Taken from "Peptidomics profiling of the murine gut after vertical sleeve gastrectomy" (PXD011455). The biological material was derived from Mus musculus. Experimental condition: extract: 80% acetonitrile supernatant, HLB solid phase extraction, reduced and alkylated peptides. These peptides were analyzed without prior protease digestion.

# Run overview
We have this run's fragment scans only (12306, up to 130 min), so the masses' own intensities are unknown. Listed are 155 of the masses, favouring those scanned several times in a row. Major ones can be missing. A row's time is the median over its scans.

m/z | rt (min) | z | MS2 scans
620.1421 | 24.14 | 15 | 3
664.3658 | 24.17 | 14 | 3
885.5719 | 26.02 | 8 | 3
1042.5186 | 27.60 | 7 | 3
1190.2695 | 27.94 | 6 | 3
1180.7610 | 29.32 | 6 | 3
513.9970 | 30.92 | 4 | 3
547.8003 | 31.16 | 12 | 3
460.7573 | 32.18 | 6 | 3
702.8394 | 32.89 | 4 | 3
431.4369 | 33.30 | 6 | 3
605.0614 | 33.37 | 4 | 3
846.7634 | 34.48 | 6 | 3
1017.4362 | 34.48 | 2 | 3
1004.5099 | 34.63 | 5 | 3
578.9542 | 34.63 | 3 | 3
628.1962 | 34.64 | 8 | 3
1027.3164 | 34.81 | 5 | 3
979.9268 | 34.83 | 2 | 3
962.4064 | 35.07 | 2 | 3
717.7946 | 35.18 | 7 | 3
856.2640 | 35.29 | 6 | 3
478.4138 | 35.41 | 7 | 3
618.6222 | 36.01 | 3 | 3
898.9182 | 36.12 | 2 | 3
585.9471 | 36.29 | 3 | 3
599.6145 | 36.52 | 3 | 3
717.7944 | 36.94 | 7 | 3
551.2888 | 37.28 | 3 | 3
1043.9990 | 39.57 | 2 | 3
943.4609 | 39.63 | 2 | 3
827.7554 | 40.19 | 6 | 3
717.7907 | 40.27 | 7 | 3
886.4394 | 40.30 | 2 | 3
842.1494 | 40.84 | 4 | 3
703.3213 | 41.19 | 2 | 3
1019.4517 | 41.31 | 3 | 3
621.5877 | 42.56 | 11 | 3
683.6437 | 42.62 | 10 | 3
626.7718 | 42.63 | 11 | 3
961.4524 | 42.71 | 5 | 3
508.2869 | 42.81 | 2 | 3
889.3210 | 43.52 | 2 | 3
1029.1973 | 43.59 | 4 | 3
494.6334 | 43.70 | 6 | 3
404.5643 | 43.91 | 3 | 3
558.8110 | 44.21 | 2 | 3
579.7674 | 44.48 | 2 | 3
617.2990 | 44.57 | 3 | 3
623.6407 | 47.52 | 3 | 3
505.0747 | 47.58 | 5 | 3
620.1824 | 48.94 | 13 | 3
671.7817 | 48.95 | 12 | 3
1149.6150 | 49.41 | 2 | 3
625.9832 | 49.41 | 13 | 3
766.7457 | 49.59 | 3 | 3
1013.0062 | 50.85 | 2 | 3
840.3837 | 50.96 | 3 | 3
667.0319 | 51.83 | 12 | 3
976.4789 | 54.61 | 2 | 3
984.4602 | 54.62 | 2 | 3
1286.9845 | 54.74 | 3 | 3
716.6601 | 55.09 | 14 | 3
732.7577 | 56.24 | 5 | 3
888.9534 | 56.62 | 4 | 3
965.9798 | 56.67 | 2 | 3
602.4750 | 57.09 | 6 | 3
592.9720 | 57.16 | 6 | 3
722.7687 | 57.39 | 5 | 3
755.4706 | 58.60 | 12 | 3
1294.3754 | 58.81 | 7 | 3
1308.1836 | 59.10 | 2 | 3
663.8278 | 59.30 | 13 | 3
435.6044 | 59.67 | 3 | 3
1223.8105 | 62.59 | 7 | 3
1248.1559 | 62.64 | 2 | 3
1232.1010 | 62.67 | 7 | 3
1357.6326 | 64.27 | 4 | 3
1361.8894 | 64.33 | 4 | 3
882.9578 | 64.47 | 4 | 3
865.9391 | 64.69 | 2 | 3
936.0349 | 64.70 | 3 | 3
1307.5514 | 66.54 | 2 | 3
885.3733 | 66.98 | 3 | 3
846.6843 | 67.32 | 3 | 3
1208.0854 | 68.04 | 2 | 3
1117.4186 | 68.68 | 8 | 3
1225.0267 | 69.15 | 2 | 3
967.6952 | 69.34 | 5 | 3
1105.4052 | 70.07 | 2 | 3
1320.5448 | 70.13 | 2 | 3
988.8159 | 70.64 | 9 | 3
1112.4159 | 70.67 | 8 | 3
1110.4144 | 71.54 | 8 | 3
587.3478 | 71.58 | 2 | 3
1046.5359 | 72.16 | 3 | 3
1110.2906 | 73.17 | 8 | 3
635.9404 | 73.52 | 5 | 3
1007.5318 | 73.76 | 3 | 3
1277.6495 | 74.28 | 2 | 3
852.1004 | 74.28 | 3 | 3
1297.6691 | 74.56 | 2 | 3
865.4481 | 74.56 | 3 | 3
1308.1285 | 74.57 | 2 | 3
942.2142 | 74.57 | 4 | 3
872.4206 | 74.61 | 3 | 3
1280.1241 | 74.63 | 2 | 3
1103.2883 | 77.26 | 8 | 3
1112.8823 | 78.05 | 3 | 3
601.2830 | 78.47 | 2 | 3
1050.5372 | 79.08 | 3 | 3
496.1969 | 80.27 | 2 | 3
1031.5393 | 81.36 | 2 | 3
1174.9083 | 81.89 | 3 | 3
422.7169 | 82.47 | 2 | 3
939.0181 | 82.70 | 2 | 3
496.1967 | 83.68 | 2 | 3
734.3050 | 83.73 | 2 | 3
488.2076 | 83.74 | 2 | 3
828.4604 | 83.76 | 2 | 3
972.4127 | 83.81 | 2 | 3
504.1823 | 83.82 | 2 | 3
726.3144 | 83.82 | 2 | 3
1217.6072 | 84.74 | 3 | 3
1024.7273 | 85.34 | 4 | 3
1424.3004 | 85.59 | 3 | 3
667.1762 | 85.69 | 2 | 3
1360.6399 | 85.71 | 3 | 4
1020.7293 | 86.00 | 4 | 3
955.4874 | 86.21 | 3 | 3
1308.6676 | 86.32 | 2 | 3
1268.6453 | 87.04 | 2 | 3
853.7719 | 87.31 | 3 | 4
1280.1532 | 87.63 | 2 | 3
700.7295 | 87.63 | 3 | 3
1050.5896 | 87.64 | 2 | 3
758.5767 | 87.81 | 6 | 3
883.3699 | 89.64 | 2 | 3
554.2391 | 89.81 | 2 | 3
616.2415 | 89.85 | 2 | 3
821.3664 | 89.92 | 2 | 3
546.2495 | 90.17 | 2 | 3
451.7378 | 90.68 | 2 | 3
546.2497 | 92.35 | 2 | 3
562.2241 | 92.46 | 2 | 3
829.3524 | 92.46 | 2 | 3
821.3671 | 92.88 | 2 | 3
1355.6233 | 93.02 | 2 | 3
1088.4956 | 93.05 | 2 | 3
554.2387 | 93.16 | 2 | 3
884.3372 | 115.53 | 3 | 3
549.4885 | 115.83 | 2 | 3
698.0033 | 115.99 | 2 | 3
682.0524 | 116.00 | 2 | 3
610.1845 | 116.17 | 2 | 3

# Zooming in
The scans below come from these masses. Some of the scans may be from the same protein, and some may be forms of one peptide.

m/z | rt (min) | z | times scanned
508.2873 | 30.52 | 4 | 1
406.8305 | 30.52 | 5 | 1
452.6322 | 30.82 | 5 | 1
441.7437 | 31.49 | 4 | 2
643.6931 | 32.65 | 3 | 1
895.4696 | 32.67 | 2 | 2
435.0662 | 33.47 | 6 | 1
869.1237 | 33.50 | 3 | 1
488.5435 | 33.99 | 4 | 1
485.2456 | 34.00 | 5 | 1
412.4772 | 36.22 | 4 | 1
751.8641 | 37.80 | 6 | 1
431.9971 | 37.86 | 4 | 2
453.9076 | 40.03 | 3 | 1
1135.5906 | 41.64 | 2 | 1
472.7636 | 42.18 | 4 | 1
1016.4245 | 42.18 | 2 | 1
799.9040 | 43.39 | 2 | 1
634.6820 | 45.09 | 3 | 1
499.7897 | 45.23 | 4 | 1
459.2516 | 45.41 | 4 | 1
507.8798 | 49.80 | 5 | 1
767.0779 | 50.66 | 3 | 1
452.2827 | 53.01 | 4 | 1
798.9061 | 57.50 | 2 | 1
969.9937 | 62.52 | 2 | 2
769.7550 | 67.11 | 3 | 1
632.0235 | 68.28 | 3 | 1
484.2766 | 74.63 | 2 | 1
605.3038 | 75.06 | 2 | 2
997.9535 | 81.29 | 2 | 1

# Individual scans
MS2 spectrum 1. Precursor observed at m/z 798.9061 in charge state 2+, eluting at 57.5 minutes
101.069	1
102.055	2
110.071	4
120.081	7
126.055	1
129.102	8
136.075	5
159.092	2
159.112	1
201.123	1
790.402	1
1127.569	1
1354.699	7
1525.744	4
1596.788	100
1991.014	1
Labelled peaks:
y10 1127.569
y12 +AR 1354.699
precursor 1596.788
imm(E) 102.055
imm(F) 120.081
imm(Y) 136.075
imm(W) 159.092
Leading candidate: [Acetyl]-AEARASRWYFGGLA [60%]; or other [40%]

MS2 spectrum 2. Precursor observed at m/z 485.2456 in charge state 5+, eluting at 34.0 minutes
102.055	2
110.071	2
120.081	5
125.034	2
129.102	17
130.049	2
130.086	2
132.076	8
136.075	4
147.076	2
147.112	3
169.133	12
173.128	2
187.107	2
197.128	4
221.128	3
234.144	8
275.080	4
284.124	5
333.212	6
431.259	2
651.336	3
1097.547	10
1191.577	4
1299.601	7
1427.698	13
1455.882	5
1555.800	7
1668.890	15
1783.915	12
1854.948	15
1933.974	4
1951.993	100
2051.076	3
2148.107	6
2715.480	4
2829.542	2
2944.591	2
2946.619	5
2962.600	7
Labelled peaks:
y9 1097.547
y11 +SD 1299.601
y12 +K 1427.698
y13 +K 1555.800
y14 +L 1668.890
y15 +D 1783.915
y16 +A 1854.948
y17 +P 1951.993
y17 3+ 651.336
y18 +V 2051.076
y19 +P 2148.107
b2 +NC[Carbamidomethyl] 275.080
y17-H2O 1933.974
internal PV-CO 169.133
internal PV 197.128
internal PAD 284.124
imm(Y) 136.075
Leading candidate: NC[Carbamidomethyl]PVPADLKKSDGTRTC[Carbamidomethyl]ARLY [99%]

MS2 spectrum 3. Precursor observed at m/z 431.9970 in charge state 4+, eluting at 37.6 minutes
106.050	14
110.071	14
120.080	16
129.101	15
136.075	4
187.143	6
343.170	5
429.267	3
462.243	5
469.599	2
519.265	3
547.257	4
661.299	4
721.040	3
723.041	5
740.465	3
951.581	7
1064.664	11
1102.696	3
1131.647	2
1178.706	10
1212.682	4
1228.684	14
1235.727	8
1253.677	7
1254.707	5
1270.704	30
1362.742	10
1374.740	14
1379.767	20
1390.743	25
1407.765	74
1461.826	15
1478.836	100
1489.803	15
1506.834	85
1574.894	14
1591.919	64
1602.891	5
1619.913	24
Labelled peaks:
y1 +S 106.050
y8 951.581
y9 +L 1064.664
y10 +N 1178.706
y11 +G 1235.727
b3 +GRE 343.170
b5 +FG 547.257
b6 +N 661.299
b11 1270.704
b12 +H 1407.765
b13 +V 1506.834
b14 +I 1619.913
b11-NH3 1253.677
b12-NH3 1390.743
b13-NH3 1489.803
b14-NH3 1602.891
a5 519.265
a12 1379.767
a13 1478.836
a14 1591.919
imm(H) 110.071
imm(F) 120.080
Leading candidate: GREFGNLARIRHVIS [99%]

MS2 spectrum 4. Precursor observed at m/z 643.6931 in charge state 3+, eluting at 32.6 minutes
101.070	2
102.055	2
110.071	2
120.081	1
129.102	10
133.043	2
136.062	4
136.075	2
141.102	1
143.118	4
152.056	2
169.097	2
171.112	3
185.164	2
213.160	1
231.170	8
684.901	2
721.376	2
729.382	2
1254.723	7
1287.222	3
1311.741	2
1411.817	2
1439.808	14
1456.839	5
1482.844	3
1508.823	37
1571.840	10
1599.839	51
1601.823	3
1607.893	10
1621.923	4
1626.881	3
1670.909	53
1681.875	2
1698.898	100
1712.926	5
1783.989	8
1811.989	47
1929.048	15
Labelled peaks:
y2 +LV 231.170
b11 1254.723
b12 +G 1311.741
b14 +GA 1439.808
b15 +C[Carbamidomethyl] 1599.839
b16 +V 1698.898
b17 +L 1811.989
y2-H2O 213.160
b16-NH3 1681.875
a14 1411.817
a15 1571.840
a16 1670.909
a17 1783.989
imm(E) 102.055
imm(C(cam)) 133.043
Leading candidate: SRRAEEKIKGVGGAC[Carbamidomethyl]VLV [90%]

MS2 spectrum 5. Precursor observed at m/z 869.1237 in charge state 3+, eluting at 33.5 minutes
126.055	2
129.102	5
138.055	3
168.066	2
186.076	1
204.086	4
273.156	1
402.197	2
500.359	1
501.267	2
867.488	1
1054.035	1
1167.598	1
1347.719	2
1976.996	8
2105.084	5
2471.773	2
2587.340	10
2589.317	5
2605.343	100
Labelled peaks:
y4 500.359
y11 1347.719
y18 2105.084
b3 +SGK 273.156
b4 +E 402.197
b5 +V 501.267
b18 1976.996
precursor 2605.343
Leading candidate: SGKEVKGEEKGENQNSKFEVRLL [90%]

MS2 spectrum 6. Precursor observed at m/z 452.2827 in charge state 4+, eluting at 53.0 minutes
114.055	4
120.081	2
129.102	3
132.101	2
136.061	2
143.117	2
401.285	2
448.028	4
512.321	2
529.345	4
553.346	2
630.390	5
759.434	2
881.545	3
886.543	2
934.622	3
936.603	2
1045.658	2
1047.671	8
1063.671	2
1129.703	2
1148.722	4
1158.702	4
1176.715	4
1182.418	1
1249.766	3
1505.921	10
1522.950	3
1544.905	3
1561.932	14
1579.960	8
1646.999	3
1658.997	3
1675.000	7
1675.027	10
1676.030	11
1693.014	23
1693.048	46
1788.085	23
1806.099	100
Labelled peaks:
y1 +L 132.101
y3 +RL 401.285
y4 +Q 529.345
y5 +T 630.390
y6 +E 759.434
y12 1522.950
y14 +GL 1693.048
b1 +[Acetyl]-A 114.055
b9 1047.671
b10 +E 1176.715
b13 +TQR 1561.932
b14 +L 1675.000
y4-NH3 512.321
y12-NH3 1505.921
y14-H2O 1675.027
y14-NH3 1676.030
b10-H2O 1158.702
b13-NH3 1544.905
a10 1148.722
precursor-NH3 4+ 448.028
precursor 1806.099
Leading candidate: [Acetyl]-AGLPRRIIKETQRLL [99%]

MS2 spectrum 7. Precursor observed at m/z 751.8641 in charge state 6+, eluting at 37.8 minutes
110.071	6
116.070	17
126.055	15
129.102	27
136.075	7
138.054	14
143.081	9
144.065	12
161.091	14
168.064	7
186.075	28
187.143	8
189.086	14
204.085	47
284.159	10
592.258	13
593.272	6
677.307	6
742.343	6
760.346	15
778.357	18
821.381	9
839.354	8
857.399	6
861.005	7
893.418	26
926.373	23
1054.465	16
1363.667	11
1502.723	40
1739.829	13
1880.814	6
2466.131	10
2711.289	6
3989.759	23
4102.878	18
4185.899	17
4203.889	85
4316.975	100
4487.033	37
Labelled peaks: nothing assigned
Leading candidate: unidentified

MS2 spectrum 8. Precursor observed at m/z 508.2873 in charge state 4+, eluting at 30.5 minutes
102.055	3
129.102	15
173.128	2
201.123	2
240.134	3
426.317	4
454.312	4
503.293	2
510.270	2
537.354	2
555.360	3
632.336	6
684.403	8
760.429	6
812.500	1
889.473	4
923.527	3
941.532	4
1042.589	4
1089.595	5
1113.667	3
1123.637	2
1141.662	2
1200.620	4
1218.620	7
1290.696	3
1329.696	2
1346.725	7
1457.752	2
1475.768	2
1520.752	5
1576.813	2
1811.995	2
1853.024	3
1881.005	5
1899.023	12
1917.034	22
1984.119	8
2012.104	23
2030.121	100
Labelled peaks:
y4 503.293
y5 +E 632.336
y6 +K 760.429
y7 +E 889.473
y9 +TV 1089.595
y10 +E 1218.620
y11 +K 1346.725
y12 +E 1475.768
y13 +T 1576.813
y16 +RAI 1917.034
b4 454.312
b5 +T 555.360
b6 +E 684.403
b7 +K 812.500
b8 +E 941.532
b9 +T 1042.589
b10 +V 1141.662
b15 1811.995
b16 +S 1899.023
y2-H2O 201.123
y10-H2O 1200.620
y11-NH3 1329.696
y12-H2O 1457.752
b5-H2O 537.354
b8-H2O 923.527
b10-H2O 1123.637
b16-H2O 1881.005
a4 426.317
a10 1113.667
precursor 2030.121
imm(E) 102.055
Leading candidate: LRAITEKETVEKERQSI [99%]

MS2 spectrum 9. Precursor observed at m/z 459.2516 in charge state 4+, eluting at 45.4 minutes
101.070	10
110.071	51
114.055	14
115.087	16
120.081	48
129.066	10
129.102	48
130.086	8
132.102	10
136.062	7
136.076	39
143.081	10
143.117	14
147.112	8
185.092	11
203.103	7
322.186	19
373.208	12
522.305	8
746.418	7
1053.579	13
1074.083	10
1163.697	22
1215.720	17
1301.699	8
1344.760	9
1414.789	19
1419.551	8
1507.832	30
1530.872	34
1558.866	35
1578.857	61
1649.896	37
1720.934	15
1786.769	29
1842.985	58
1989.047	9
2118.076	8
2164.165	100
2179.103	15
Labelled peaks:
y1 +K 147.112
y3 +PE 373.208
y10 1215.720
y11 +E 1344.760
y12 +Y 1507.832
y13 +A 1578.857
y14 +A 1649.896
y15 +A 1720.934
b1 +[Acetyl]-A 114.055
b2 +A 185.092
y1-H2O 129.102
y1-NH3 130.086
imm(H) 110.071
imm(Y) 136.076
Leading candidate: [Acetyl]-AAAAYEHLKLHITPEK [99%]

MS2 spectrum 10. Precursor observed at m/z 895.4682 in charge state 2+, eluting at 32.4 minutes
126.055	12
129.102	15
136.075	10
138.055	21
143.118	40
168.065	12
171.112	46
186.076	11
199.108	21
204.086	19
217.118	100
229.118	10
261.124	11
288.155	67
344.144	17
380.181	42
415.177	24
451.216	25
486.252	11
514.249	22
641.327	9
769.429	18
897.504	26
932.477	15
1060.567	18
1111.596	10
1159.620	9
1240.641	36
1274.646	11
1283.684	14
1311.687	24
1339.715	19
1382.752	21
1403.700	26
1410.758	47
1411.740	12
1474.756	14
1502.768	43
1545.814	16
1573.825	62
Labelled peaks: nothing assigned
Leading candidate: no confident match

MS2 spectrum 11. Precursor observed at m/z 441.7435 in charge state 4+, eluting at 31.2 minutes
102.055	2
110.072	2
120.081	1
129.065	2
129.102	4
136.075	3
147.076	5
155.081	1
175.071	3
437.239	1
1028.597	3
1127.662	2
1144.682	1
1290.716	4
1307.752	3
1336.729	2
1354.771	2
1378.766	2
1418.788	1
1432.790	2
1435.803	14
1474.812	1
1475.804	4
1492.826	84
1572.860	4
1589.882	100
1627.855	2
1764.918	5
Labelled peaks:
y10 1144.682
y11 +Y 1307.752
y13 +GA 1435.803
y14 +G 1492.826
y15 +P 1589.882
b2 +SS 175.071
y9-NH3 1028.597
y10-NH3 1127.662
y11-NH3 1290.716
y13-NH3 1418.788
y14-H2O 1474.812
y14-NH3 1475.804
y15-NH3 1572.860
a2 147.076
precursor-H2O 4+ 437.239
internal GA 129.065
internal PG 155.081
imm(Y) 136.075
Leading candidate: SSPGGAYVTRSSAVRLR [90%]

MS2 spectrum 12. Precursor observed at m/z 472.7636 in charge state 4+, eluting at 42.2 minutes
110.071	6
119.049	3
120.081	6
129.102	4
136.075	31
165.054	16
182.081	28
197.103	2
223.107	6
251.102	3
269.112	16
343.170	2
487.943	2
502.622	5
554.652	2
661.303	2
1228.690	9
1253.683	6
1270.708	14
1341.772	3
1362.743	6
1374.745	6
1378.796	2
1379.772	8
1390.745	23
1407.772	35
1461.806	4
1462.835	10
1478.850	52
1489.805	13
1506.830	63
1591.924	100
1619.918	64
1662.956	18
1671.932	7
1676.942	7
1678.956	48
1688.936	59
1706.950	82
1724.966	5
Relative to scan 3, this peptide measures about 163.07 Da heavier. The peaks in common include scan 3's b3, b6, b11, b12, b13 and b14. Shifted by that mass: that scan's y1 to 269.112 (y2 here), y10 to 1341.772 (y11 here).
Labelled peaks:
y1 +Y 182.081
y2 +S 269.112
y11 1341.772
b3 +GRE 343.170
b6 +FGN 661.303
b11 1270.708
b12 +H 1407.772
b13 +V 1506.830
b14 +I 1619.918
b15 +S 1706.950
y2-H2O 251.102
b2-NH3 197.103
b11-NH3 1253.683
b12-NH3 1390.745
b13-NH3 1489.805
b15-H2O 1688.936
a12 1379.772
a14 1591.924
a15 1678.956
imm(H) 110.071
imm(F) 120.081
imm(Y) 136.075
Leading candidate: GREFGNLARIRHVISY [99%]

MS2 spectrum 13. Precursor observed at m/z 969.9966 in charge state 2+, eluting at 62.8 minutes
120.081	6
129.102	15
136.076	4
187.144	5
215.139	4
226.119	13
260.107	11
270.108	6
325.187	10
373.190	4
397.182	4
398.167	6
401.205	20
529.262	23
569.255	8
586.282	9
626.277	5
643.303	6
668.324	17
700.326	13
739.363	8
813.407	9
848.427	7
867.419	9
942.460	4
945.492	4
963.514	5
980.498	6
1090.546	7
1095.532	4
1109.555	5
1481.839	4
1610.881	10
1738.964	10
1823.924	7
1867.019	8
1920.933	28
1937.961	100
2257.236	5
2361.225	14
Labelled peaks:
y4 401.205
y5 +Q 529.262
y6 +G 586.282
y7 +N 700.326
y8 +L 813.407
b2 +TL 215.139
y6-NH3 569.255
y9-NH3 867.419
b11-NH3 1109.555
a2 187.144
Leading candidate: TLKSPADRDAALNGQGEPV [85%]; or other [15%]

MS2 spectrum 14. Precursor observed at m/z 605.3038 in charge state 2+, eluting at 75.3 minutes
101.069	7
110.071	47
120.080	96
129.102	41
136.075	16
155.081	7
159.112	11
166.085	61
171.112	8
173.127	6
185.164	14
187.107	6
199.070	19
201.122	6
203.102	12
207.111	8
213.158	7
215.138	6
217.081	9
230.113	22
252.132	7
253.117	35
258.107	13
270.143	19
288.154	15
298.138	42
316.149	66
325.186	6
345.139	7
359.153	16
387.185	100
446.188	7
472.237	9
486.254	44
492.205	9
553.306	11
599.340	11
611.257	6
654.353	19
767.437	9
Labelled peaks:
y1 +F 166.085
y2 +S 253.117
b2 +[Acetyl]-SS 217.081
b3 +V 316.149
b4 +A 387.185
b5 +V 486.254
b6 +L 599.340
y4-H2O 492.205
b2-H2O 199.070
b3-H2O 298.138
a3 288.154
internal SV-CO 159.112
internal VA 171.112
internal VL-CO 185.164
internal SV 187.107
internal VL 213.158
internal LT 215.138
internal TQ 230.113
internal QE 258.107
internal QES 345.139
internal TQE 359.153
internal TQES 446.188
internal LTQE 472.237
imm(Q) 101.069
imm(F) 120.080
Leading candidate: [Acetyl]-SSVAVLTQESF [99%]

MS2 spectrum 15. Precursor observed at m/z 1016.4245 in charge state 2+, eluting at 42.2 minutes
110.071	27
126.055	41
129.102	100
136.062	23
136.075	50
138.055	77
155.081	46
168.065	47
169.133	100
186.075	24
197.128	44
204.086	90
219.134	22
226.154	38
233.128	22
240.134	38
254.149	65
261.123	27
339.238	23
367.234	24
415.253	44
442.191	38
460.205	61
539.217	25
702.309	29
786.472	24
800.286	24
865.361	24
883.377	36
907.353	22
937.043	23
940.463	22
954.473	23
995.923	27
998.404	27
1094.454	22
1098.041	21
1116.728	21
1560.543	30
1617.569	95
Labelled peaks:
y2 +LS 219.134
y4 +PV 415.253
b4 460.205
b7 +PYY 883.377
b8 +D 998.404
b12 1560.543
b13 +G 1617.569
b15 2+ +PV 907.353
b2-H2O 240.134
b4-H2O 442.191
b6-H2O 702.309
b7-H2O 865.361
b9-H2O 1094.454
b13-H2O 2+ 800.286
internal GPV 254.149
internal GPVL 367.234
imm(Y) 136.075
Leading candidate: EKSDPYYDNC[Carbamidomethyl]C[Carbamidomethyl]QGPVLS [90%]

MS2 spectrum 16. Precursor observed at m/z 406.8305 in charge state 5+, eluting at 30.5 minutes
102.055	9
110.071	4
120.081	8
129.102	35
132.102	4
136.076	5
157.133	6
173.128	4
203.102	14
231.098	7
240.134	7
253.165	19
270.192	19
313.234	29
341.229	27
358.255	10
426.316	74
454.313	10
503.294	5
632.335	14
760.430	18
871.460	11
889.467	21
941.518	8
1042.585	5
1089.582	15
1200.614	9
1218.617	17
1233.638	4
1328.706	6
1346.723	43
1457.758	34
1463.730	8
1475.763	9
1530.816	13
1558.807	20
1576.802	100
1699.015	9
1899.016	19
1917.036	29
Same neutral mass as scan 8, in a different charge state and at about the same time. The peaks in common include that scan's y6, y7, y9, y10, y11, y12, y13 and y16.
Labelled peaks:
y1 +I 132.102
y4 +RQS 503.294
y5 +E 632.335
y6 +K 760.430
y7 +E 889.467
y9 +TV 1089.582
y10 +E 1218.617
y11 +K 1346.723
y12 +E 1475.763
y13 +T 1576.802
y16 +RAI 1917.036
b2 +LR 270.192
b3 +A 341.229
b4 +I 454.313
b9 1042.585
b16 1899.016
y7-H2O 871.460
y10-H2O 1200.614
y11-H2O 1328.706
y12-H2O 1457.758
y13-H2O 1558.807
b2-NH3 253.165
a3 313.234
a4 426.316
internal TE-CO 203.102
internal TE 231.098
imm(E) 102.055
Leading candidate: LRAITEKETVEKERQSI [99%]

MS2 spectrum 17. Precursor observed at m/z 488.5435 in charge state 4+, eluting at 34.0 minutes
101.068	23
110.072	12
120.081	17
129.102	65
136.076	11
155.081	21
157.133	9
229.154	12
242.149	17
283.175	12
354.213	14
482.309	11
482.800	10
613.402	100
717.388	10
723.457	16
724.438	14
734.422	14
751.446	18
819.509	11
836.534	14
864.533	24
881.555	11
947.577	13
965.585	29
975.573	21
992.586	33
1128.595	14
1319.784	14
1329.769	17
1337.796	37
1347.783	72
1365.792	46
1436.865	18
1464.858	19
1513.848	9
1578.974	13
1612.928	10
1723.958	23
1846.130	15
Labelled peaks:
y6 613.402
y12 1337.796
y14 +KL 1578.974
y17 2+ +LAM 947.577
b3 +GLA 242.149
y7-NH3 724.438
y9-NH3 965.585
internal PGK 283.175
internal PGKA 354.213
internal PGKAK 482.309
Leading candidate: GLAMKLQNLQLQPGKAKL [90%]

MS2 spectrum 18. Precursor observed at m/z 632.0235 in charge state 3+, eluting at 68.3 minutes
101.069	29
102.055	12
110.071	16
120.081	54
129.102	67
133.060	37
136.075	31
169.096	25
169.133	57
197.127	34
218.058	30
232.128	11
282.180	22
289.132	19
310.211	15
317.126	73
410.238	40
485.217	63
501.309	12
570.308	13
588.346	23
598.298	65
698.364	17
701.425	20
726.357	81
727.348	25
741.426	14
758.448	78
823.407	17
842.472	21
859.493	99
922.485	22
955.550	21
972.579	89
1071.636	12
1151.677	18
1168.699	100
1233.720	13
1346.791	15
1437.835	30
Labelled peaks:
y1 +N 133.060
y2 +V 232.128
y4 +RI 501.309
y5 +S 588.346
y6 +L 701.425
y7 +G 758.448
y8 +T 859.493
y9 +L 972.579
y10 +V 1071.636
y11 +P 1168.699
b2 +C[Carbamidomethyl]G 218.058
b3 +V 317.126
b5 +PA 485.217
b6 +I 598.298
b7 +Q 726.357
b8 +P 823.407
b9 +V 922.485
y7-NH3 741.426
y8-NH3 842.472
y9-NH3 955.550
y11-NH3 1151.677
a3 289.132
a6 570.308
a7 698.364
internal PA 169.096
internal VP-CO 169.133
internal VP 197.127
internal PAI 282.180
internal PVL 310.211
internal PAIQ 410.238
imm(Q) 101.069
Leading candidate: C[Carbamidomethyl]GVPAIQPVLTGLSRIVN [99%]

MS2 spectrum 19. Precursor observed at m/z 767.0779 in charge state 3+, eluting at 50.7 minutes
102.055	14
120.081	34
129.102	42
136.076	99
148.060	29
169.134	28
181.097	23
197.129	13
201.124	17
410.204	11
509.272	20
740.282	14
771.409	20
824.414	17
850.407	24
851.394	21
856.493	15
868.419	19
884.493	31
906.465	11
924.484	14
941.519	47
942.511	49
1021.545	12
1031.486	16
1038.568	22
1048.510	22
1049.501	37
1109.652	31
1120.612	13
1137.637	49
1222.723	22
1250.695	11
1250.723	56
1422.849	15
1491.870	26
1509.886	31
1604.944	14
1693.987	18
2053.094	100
Labelled peaks:
y1 +E 148.060
b13 1422.849
b14 +S 1509.886
b16 +LA 1693.987
b19 +EDD 2053.094
b14-H2O 1491.870
b15-H2O 1604.944
imm(E) 102.055
Leading candidate: KLPTISQRIVSAQSLAEDDVE [90%]

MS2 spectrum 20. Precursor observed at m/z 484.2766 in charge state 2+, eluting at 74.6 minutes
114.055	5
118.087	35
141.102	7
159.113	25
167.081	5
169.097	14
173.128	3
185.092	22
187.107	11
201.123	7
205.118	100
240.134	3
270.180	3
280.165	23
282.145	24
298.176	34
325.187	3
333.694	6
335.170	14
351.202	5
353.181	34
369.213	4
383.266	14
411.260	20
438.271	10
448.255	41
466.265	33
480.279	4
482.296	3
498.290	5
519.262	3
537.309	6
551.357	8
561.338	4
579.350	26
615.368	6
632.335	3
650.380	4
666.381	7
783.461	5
Labelled peaks:
y1 +V 118.087
y2 +S 205.118
y6 615.368
y8 +PA 783.461
b1 +[Acetyl]-A 114.055
b2 +A 185.092
b3 +P 282.145
b4 +A 353.181
y2-H2O 187.107
b2-H2O 167.081
b4-H2O 335.170
b6-H2O 519.262
b7-H2O 632.335
a4 325.187
internal AP-CO 141.102
internal AP 169.097
internal SL-CO 173.128
internal SL 201.123
internal APA 240.134
internal PSL-H2O 280.165
internal PSL 298.176
internal APSL 369.213
internal PSLI 411.260
internal PAPSL 466.265
internal PSLIS 498.290
internal PAPSLI 579.350
Leading candidate: [Acetyl]-AAPAPSLISV [95%]

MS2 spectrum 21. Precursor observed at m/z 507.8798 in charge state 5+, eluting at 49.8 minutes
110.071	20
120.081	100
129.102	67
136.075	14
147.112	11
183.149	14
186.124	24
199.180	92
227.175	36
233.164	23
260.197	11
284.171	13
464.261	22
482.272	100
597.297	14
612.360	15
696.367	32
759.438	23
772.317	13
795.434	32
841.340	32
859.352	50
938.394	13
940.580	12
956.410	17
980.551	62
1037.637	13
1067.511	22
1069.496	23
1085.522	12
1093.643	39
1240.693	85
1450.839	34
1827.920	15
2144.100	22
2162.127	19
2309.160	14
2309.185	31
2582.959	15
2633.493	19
Labelled peaks:
y1 +K 147.112
y2 +H 284.171
y4 +PT 482.272
y5 +D 597.297
y6 +V 696.367
y7 +V 795.434
y9 +GK 980.551
y10 +L 1093.643
y11 +F 1240.693
y13 +PI 1450.839
y19 2162.127
y20 +F 2309.185
b2 +II 227.175
b9 1085.522
y1-H2O 129.102
y4-H2O 464.261
y19-H2O 2144.100
b9-H2O 1067.511
a2 199.180
internal GK 186.124
imm(H) 110.071
imm(F) 120.081
Leading candidate: IIFEEHTQSPIFLGKVVDPTHK [99%]

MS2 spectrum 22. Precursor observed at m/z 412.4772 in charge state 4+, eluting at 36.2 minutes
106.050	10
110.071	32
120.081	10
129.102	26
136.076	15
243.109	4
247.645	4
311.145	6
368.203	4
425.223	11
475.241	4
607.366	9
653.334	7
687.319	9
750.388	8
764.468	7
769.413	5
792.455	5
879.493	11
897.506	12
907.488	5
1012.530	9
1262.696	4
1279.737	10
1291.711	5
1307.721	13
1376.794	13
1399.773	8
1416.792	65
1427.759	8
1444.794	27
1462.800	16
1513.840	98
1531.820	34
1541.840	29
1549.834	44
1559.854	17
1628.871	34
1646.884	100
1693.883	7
Labelled peaks:
y1 +S 106.050
y2 +H 243.109
y6 769.413
y7 +K 897.506
y8 +D 1012.530
y13 1549.834
b3 +PNR 368.203
b4 +G 425.223
b7 +PLD 750.388
b11 1291.711
b13 +LH 1541.840
y7-H2O 879.493
y13-H2O 1531.820
a13 1513.840
precursor 1646.884
imm(H) 110.071
Leading candidate: PNRGPLDKWRALHS [99%]

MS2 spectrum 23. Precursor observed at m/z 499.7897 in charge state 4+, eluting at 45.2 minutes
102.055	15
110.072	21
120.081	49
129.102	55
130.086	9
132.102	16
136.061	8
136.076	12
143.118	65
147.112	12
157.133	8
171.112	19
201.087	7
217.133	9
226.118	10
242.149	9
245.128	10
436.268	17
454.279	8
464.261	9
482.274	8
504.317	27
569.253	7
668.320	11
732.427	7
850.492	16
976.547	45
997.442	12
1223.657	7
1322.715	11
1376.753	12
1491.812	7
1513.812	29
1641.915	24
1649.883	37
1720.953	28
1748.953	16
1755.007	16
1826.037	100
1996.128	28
Labelled peaks:
y1 +K 147.112
y4 +PFL 504.317
y6 +EV 732.427
y8 +PF 976.547
y12 1376.753
y13 +H 1513.812
y14 +K 1641.915
y16 +AL 1826.037
b2 +GL 171.112
b3 +A 242.149
y1-H2O 129.102
y1-NH3 130.086
a2 143.118
precursor 1996.128
internal PF-CO 217.133
internal PF 245.128
imm(E) 102.055
imm(H) 110.072
imm(F) 120.081
Leading candidate: GLALKHANSKPFEVPFLK [99%]

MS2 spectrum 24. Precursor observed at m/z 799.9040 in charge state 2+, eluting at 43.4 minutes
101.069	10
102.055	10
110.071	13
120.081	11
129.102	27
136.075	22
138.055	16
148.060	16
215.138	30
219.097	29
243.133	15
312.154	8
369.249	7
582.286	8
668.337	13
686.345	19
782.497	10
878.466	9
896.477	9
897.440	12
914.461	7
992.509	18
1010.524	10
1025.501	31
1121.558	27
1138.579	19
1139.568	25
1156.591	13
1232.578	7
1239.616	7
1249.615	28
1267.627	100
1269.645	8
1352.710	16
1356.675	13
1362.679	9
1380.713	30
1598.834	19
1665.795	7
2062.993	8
Labelled peaks:
y1 +E 148.060
y2 +A 219.097
y11 1269.645
y12 +S 1356.675
b2 +EL 243.133
b6 686.345
b8 +PL 896.477
b9 +N 1010.524
b10 +E 1139.568
b11 +Q 1267.627
b12 +I 1380.713
b3-H2O 312.154
b6-H2O 668.337
b8-H2O 878.466
b9-H2O 992.509
b10-H2O 1121.558
b11-H2O 1249.615
b12-H2O 1362.679
a1 102.055
a2 215.138
a12 1352.710
internal PLNEQ 582.286
Leading candidate: ELSAERPLNEQIAE [99%]

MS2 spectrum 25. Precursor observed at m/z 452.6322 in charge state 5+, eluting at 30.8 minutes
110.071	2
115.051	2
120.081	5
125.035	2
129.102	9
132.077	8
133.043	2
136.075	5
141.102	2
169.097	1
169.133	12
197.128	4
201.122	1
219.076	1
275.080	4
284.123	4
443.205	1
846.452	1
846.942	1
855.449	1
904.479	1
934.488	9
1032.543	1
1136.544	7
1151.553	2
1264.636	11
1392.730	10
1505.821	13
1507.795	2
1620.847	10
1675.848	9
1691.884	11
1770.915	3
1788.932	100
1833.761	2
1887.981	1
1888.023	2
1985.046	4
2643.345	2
Against scan 2, the neutral mass is about 163.07 Da lighter. Recurring here: scan 2's b2. Moved by the same mass: scan 2's y9 to 934.488 (y8 here), y11 to 1136.544 (y10 here), y12 to 1264.636 (y11 here), y13 to 1392.730 (y12 here), y14 to 1505.821 (y13 here).
Labelled peaks:
y8 934.488
y10 +SD 1136.544
y11 +K 1264.636
y12 +K 1392.730
y13 +L 1505.821
y14 +D 1620.847
y15 +A 1691.884
y15 2+ 846.452
y16 +P 1788.932
y17 +V 1888.023
y18 +P 1985.046
b2 +NC[Carbamidomethyl] 275.080
y16-H2O 1770.915
internal PA-CO 141.102
internal PA 169.097
internal PV-CO 169.133
internal PV 197.128
internal PAD 284.123
imm(C(cam)) 133.043
Leading candidate: NC[Carbamidomethyl]PVPADLKKSDGTRTC[Carbamidomethyl]ARL [99%]

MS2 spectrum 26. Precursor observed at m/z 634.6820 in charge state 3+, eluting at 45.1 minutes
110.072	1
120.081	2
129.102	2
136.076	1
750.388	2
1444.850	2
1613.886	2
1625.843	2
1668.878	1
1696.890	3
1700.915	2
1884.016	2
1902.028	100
Labelled peaks:
y8 750.388
y14 1444.850
y16-NH3 1613.886
y17-NH3 1700.915
b16-NH3 1625.843
b17-NH3 1696.890
precursor 1902.028
imm(Y) 136.076
Leading candidate: [Acetyl]-AASGEARRVLVYGGRGALG [60%]; or other [40%]

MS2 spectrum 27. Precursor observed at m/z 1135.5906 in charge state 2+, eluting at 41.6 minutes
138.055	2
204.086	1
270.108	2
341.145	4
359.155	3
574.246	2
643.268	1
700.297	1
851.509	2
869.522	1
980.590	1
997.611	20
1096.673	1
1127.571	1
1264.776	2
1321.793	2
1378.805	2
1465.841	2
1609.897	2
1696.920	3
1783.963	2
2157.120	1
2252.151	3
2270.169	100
Labelled peaks:
y9 997.611
y10 +V 1096.673
y12 +PA 1264.776
y13 +G 1321.793
y14 +G 1378.805
y15 +S 1465.841
y17 +GS 1609.897
y18 +S 1696.920
y19 +S 1783.963
y23 2157.120
b4 359.155
b6 +QS 574.246
y9-NH3 980.590
b3-H2O 270.108
b4-H2O 341.145
b7-H2O 643.268
precursor 2270.169
Leading candidate: [Acetyl]-ASSAQSSGSSGGPAVPTVQRGIVK [90%]

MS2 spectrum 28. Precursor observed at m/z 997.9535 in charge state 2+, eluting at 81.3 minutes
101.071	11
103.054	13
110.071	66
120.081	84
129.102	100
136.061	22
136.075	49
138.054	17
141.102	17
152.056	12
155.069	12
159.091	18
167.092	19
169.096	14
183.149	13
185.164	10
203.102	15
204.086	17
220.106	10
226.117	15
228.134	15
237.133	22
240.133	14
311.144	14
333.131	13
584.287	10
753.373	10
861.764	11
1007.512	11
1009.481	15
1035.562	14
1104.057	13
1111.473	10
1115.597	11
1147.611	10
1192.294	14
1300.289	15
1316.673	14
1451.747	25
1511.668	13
Labelled peaks: nothing assigned
Leading candidate: unidentified

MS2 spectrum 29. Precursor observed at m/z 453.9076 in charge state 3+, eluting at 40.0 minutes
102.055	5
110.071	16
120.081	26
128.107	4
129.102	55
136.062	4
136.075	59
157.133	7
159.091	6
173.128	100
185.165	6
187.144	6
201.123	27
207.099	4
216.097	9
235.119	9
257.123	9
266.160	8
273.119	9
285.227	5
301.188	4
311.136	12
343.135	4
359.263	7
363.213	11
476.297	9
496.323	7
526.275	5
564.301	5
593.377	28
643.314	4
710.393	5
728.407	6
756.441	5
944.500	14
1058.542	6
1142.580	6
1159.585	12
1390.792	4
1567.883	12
Labelled peaks:
y3 +KLV 359.263
y4 +H 496.323
y5 +P 593.377
y6 +Y 756.441
y8 +GM 944.500
y9 +N 1058.542
y10 +T 1159.585
b2 +SL 201.123
a2 173.128
internal TN 216.097
internal PH 235.119
internal HK 266.160
internal TNG 273.119
internal PHK 363.213
internal PHKL 476.297
internal YPHK 526.275
imm(H) 110.071
imm(Y) 136.075
Leading candidate: SLTNGMYPHKLV [99%]

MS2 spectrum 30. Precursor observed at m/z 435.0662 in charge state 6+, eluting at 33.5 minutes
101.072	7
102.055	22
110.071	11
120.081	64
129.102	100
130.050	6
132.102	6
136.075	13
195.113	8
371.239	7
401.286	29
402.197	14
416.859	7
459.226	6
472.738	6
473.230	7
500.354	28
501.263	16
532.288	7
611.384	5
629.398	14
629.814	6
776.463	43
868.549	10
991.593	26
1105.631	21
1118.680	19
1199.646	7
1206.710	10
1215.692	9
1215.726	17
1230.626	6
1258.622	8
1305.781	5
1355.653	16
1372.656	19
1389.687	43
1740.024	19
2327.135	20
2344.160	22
Same neutral mass as scan 5, at another charge and at about the same time. The peaks in common include scan 5's b4, b5 and y4.
Labelled peaks:
y1 +L 132.102
y3 +RL 401.286
y4 +V 500.354
y5 +E 629.398
y6 +F 776.463
y8 +SK 991.593
y9 +N 1105.631
b4 402.197
b5 +V 501.263
b9 2+ 472.738
b12 +KGE 1258.622
b12 2+ 629.814
b13 +N 1372.656
y5-H2O 611.384
y10-H2O 1215.692
b13-NH3 1355.653
b21-NH3 2344.160
a12 1230.626
internal FEVR 532.288
imm(Q) 101.072
imm(E) 102.055
imm(F) 120.081
Leading candidate: SGKEVKGEEKGENQNSKFEVRLL [99%]

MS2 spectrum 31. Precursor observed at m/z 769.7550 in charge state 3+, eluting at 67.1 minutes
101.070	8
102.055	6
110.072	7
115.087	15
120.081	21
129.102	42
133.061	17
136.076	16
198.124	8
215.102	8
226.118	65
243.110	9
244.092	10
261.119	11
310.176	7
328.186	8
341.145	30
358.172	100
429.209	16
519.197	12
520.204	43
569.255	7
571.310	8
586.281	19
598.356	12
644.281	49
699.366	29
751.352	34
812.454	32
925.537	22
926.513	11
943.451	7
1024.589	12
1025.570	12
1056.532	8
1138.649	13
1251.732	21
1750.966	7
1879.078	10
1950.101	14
Labelled peaks:
y1 +N 133.061
y2 +Q 261.119
y3 +P 358.172
y4 +A 429.209
y8 943.451
y9 +L 1056.532
b2 +[Acetyl]-AT 215.102
b3 +L 328.186
b5 +KD 571.310
b6 +Q 699.366
b7 +L 812.454
b8 +I 925.537
b10 +VN 1138.649
b11 +L 1251.732
b17 1950.101
y2-H2O 243.110
y2-NH3 244.092
y3-NH3 341.145
b3-H2O 310.176
internal PQ-CO 198.124
internal PQ 226.118
imm(Q) 101.070
imm(E) 102.055
Leading candidate: [Acetyl]-ATLKDQLIVNLLKEEQAPQN [99%]

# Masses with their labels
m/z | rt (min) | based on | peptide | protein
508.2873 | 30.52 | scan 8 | LRAITEKETVEKERQSI | Scg3
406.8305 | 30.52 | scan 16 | LRAITEKETVEKERQSI | Scg3
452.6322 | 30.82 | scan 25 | NC[Carbamidomethyl]PVPADLKKSDGTRTC[Carbamidomethyl]ARL | Sycn
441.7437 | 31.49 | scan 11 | SSPGGAYVTRSSAVRLR | Vim
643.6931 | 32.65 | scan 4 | SRRAEEKIKGVGGAC[Carbamidomethyl]VLV | Rpl27a
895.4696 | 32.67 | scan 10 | unassigned | -
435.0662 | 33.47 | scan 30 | SGKEVKGEEKGENQNSKFEVRLL | Chgb
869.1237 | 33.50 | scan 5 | SGKEVKGEEKGENQNSKFEVRLL | Chgb
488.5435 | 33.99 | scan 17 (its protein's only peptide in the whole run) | GLAMKLQNLQLQPGKAKL | Scp2 (rests on one peptide)
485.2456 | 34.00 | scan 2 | NC[Carbamidomethyl]PVPADLKKSDGTRTC[Carbamidomethyl]ARLY | Sycn
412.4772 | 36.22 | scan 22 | PNRGPLDKWRALHS | Rpl10
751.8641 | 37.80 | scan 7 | unassigned | -
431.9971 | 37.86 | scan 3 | GREFGNLARIRHVIS | Uqcrq
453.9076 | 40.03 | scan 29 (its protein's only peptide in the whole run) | SLTNGMYPHKLV | Rpl6 (rests on one peptide)
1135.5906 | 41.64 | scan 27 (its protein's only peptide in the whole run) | [Acetyl]-ASSAQSSGSSGGPAVPTVQRGIVK | Snd1 (rests on one peptide)
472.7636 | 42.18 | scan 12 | GREFGNLARIRHVISY | Uqcrq
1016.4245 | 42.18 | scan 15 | EKSDPYYDNC[Carbamidomethyl]C[Carbamidomethyl]QGPVLS | Sycn
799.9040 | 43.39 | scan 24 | ELSAERPLNEQIAE | Scg3
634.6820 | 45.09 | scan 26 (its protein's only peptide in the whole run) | [Acetyl]-AASGEARRVLVYGGRGALG (uncertain) | Qdpr, if the peptide is right (rests on one peptide)
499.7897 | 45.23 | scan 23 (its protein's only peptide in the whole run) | GLALKHANSKPFEVPFLK | Nudt5 (rests on one peptide)
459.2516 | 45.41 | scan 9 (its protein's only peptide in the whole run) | [Acetyl]-AAAAYEHLKLHITPEK | Sacm1l (rests on one peptide)
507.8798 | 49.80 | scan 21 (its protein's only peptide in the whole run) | IIFEEHTQSPIFLGKVVDPTHK | Serpina1a (rests on one peptide)
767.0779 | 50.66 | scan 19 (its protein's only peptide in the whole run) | KLPTISQRIVSAQSLAEDDVE | Tomm20 (rests on one peptide)
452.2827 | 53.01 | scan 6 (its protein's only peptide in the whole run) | [Acetyl]-AGLPRRIIKETQRLL | Ube2n (rests on one peptide)
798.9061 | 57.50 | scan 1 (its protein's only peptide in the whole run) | [Acetyl]-AEARASRWYFGGLA (uncertain) | Slc25a10, if the peptide is right (rests on one peptide)
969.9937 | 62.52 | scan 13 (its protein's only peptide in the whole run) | TLKSPADRDAALNGQGEPV | Bltp3a (rests on one peptide)
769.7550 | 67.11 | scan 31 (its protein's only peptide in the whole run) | [Acetyl]-ATLKDQLIVNLLKEEQAPQN | Ldha (rests on one peptide)
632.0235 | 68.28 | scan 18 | C[Carbamidomethyl]GVPAIQPVLTGLSRIVN | Ctrb1
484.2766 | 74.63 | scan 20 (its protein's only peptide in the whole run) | [Acetyl]-AAPAPSLISV | Pgls (rests on one peptide)
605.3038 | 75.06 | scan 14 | [Acetyl]-SSVAVLTQESF | Hdlbp
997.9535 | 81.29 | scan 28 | unassigned | -

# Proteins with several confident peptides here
- Scans 2, 15 and 25: 3 peptides of Syncollin (Sycn, Q8VCK7). These scans cover residues 22-59 of its 134 residues.
- Scans 3 and 12: 2 peptides of Cytochrome b-c1 complex subunit 8 (Uqcrq, Q9CQ69). These scans cover residues 2-17 of its 82 residues.
- Scans 8, 16 and 24: 2 peptides of Secretogranin-3 (Scg3, P47867). These scans cover residues 38-51 and 81-97 of its 471 residues.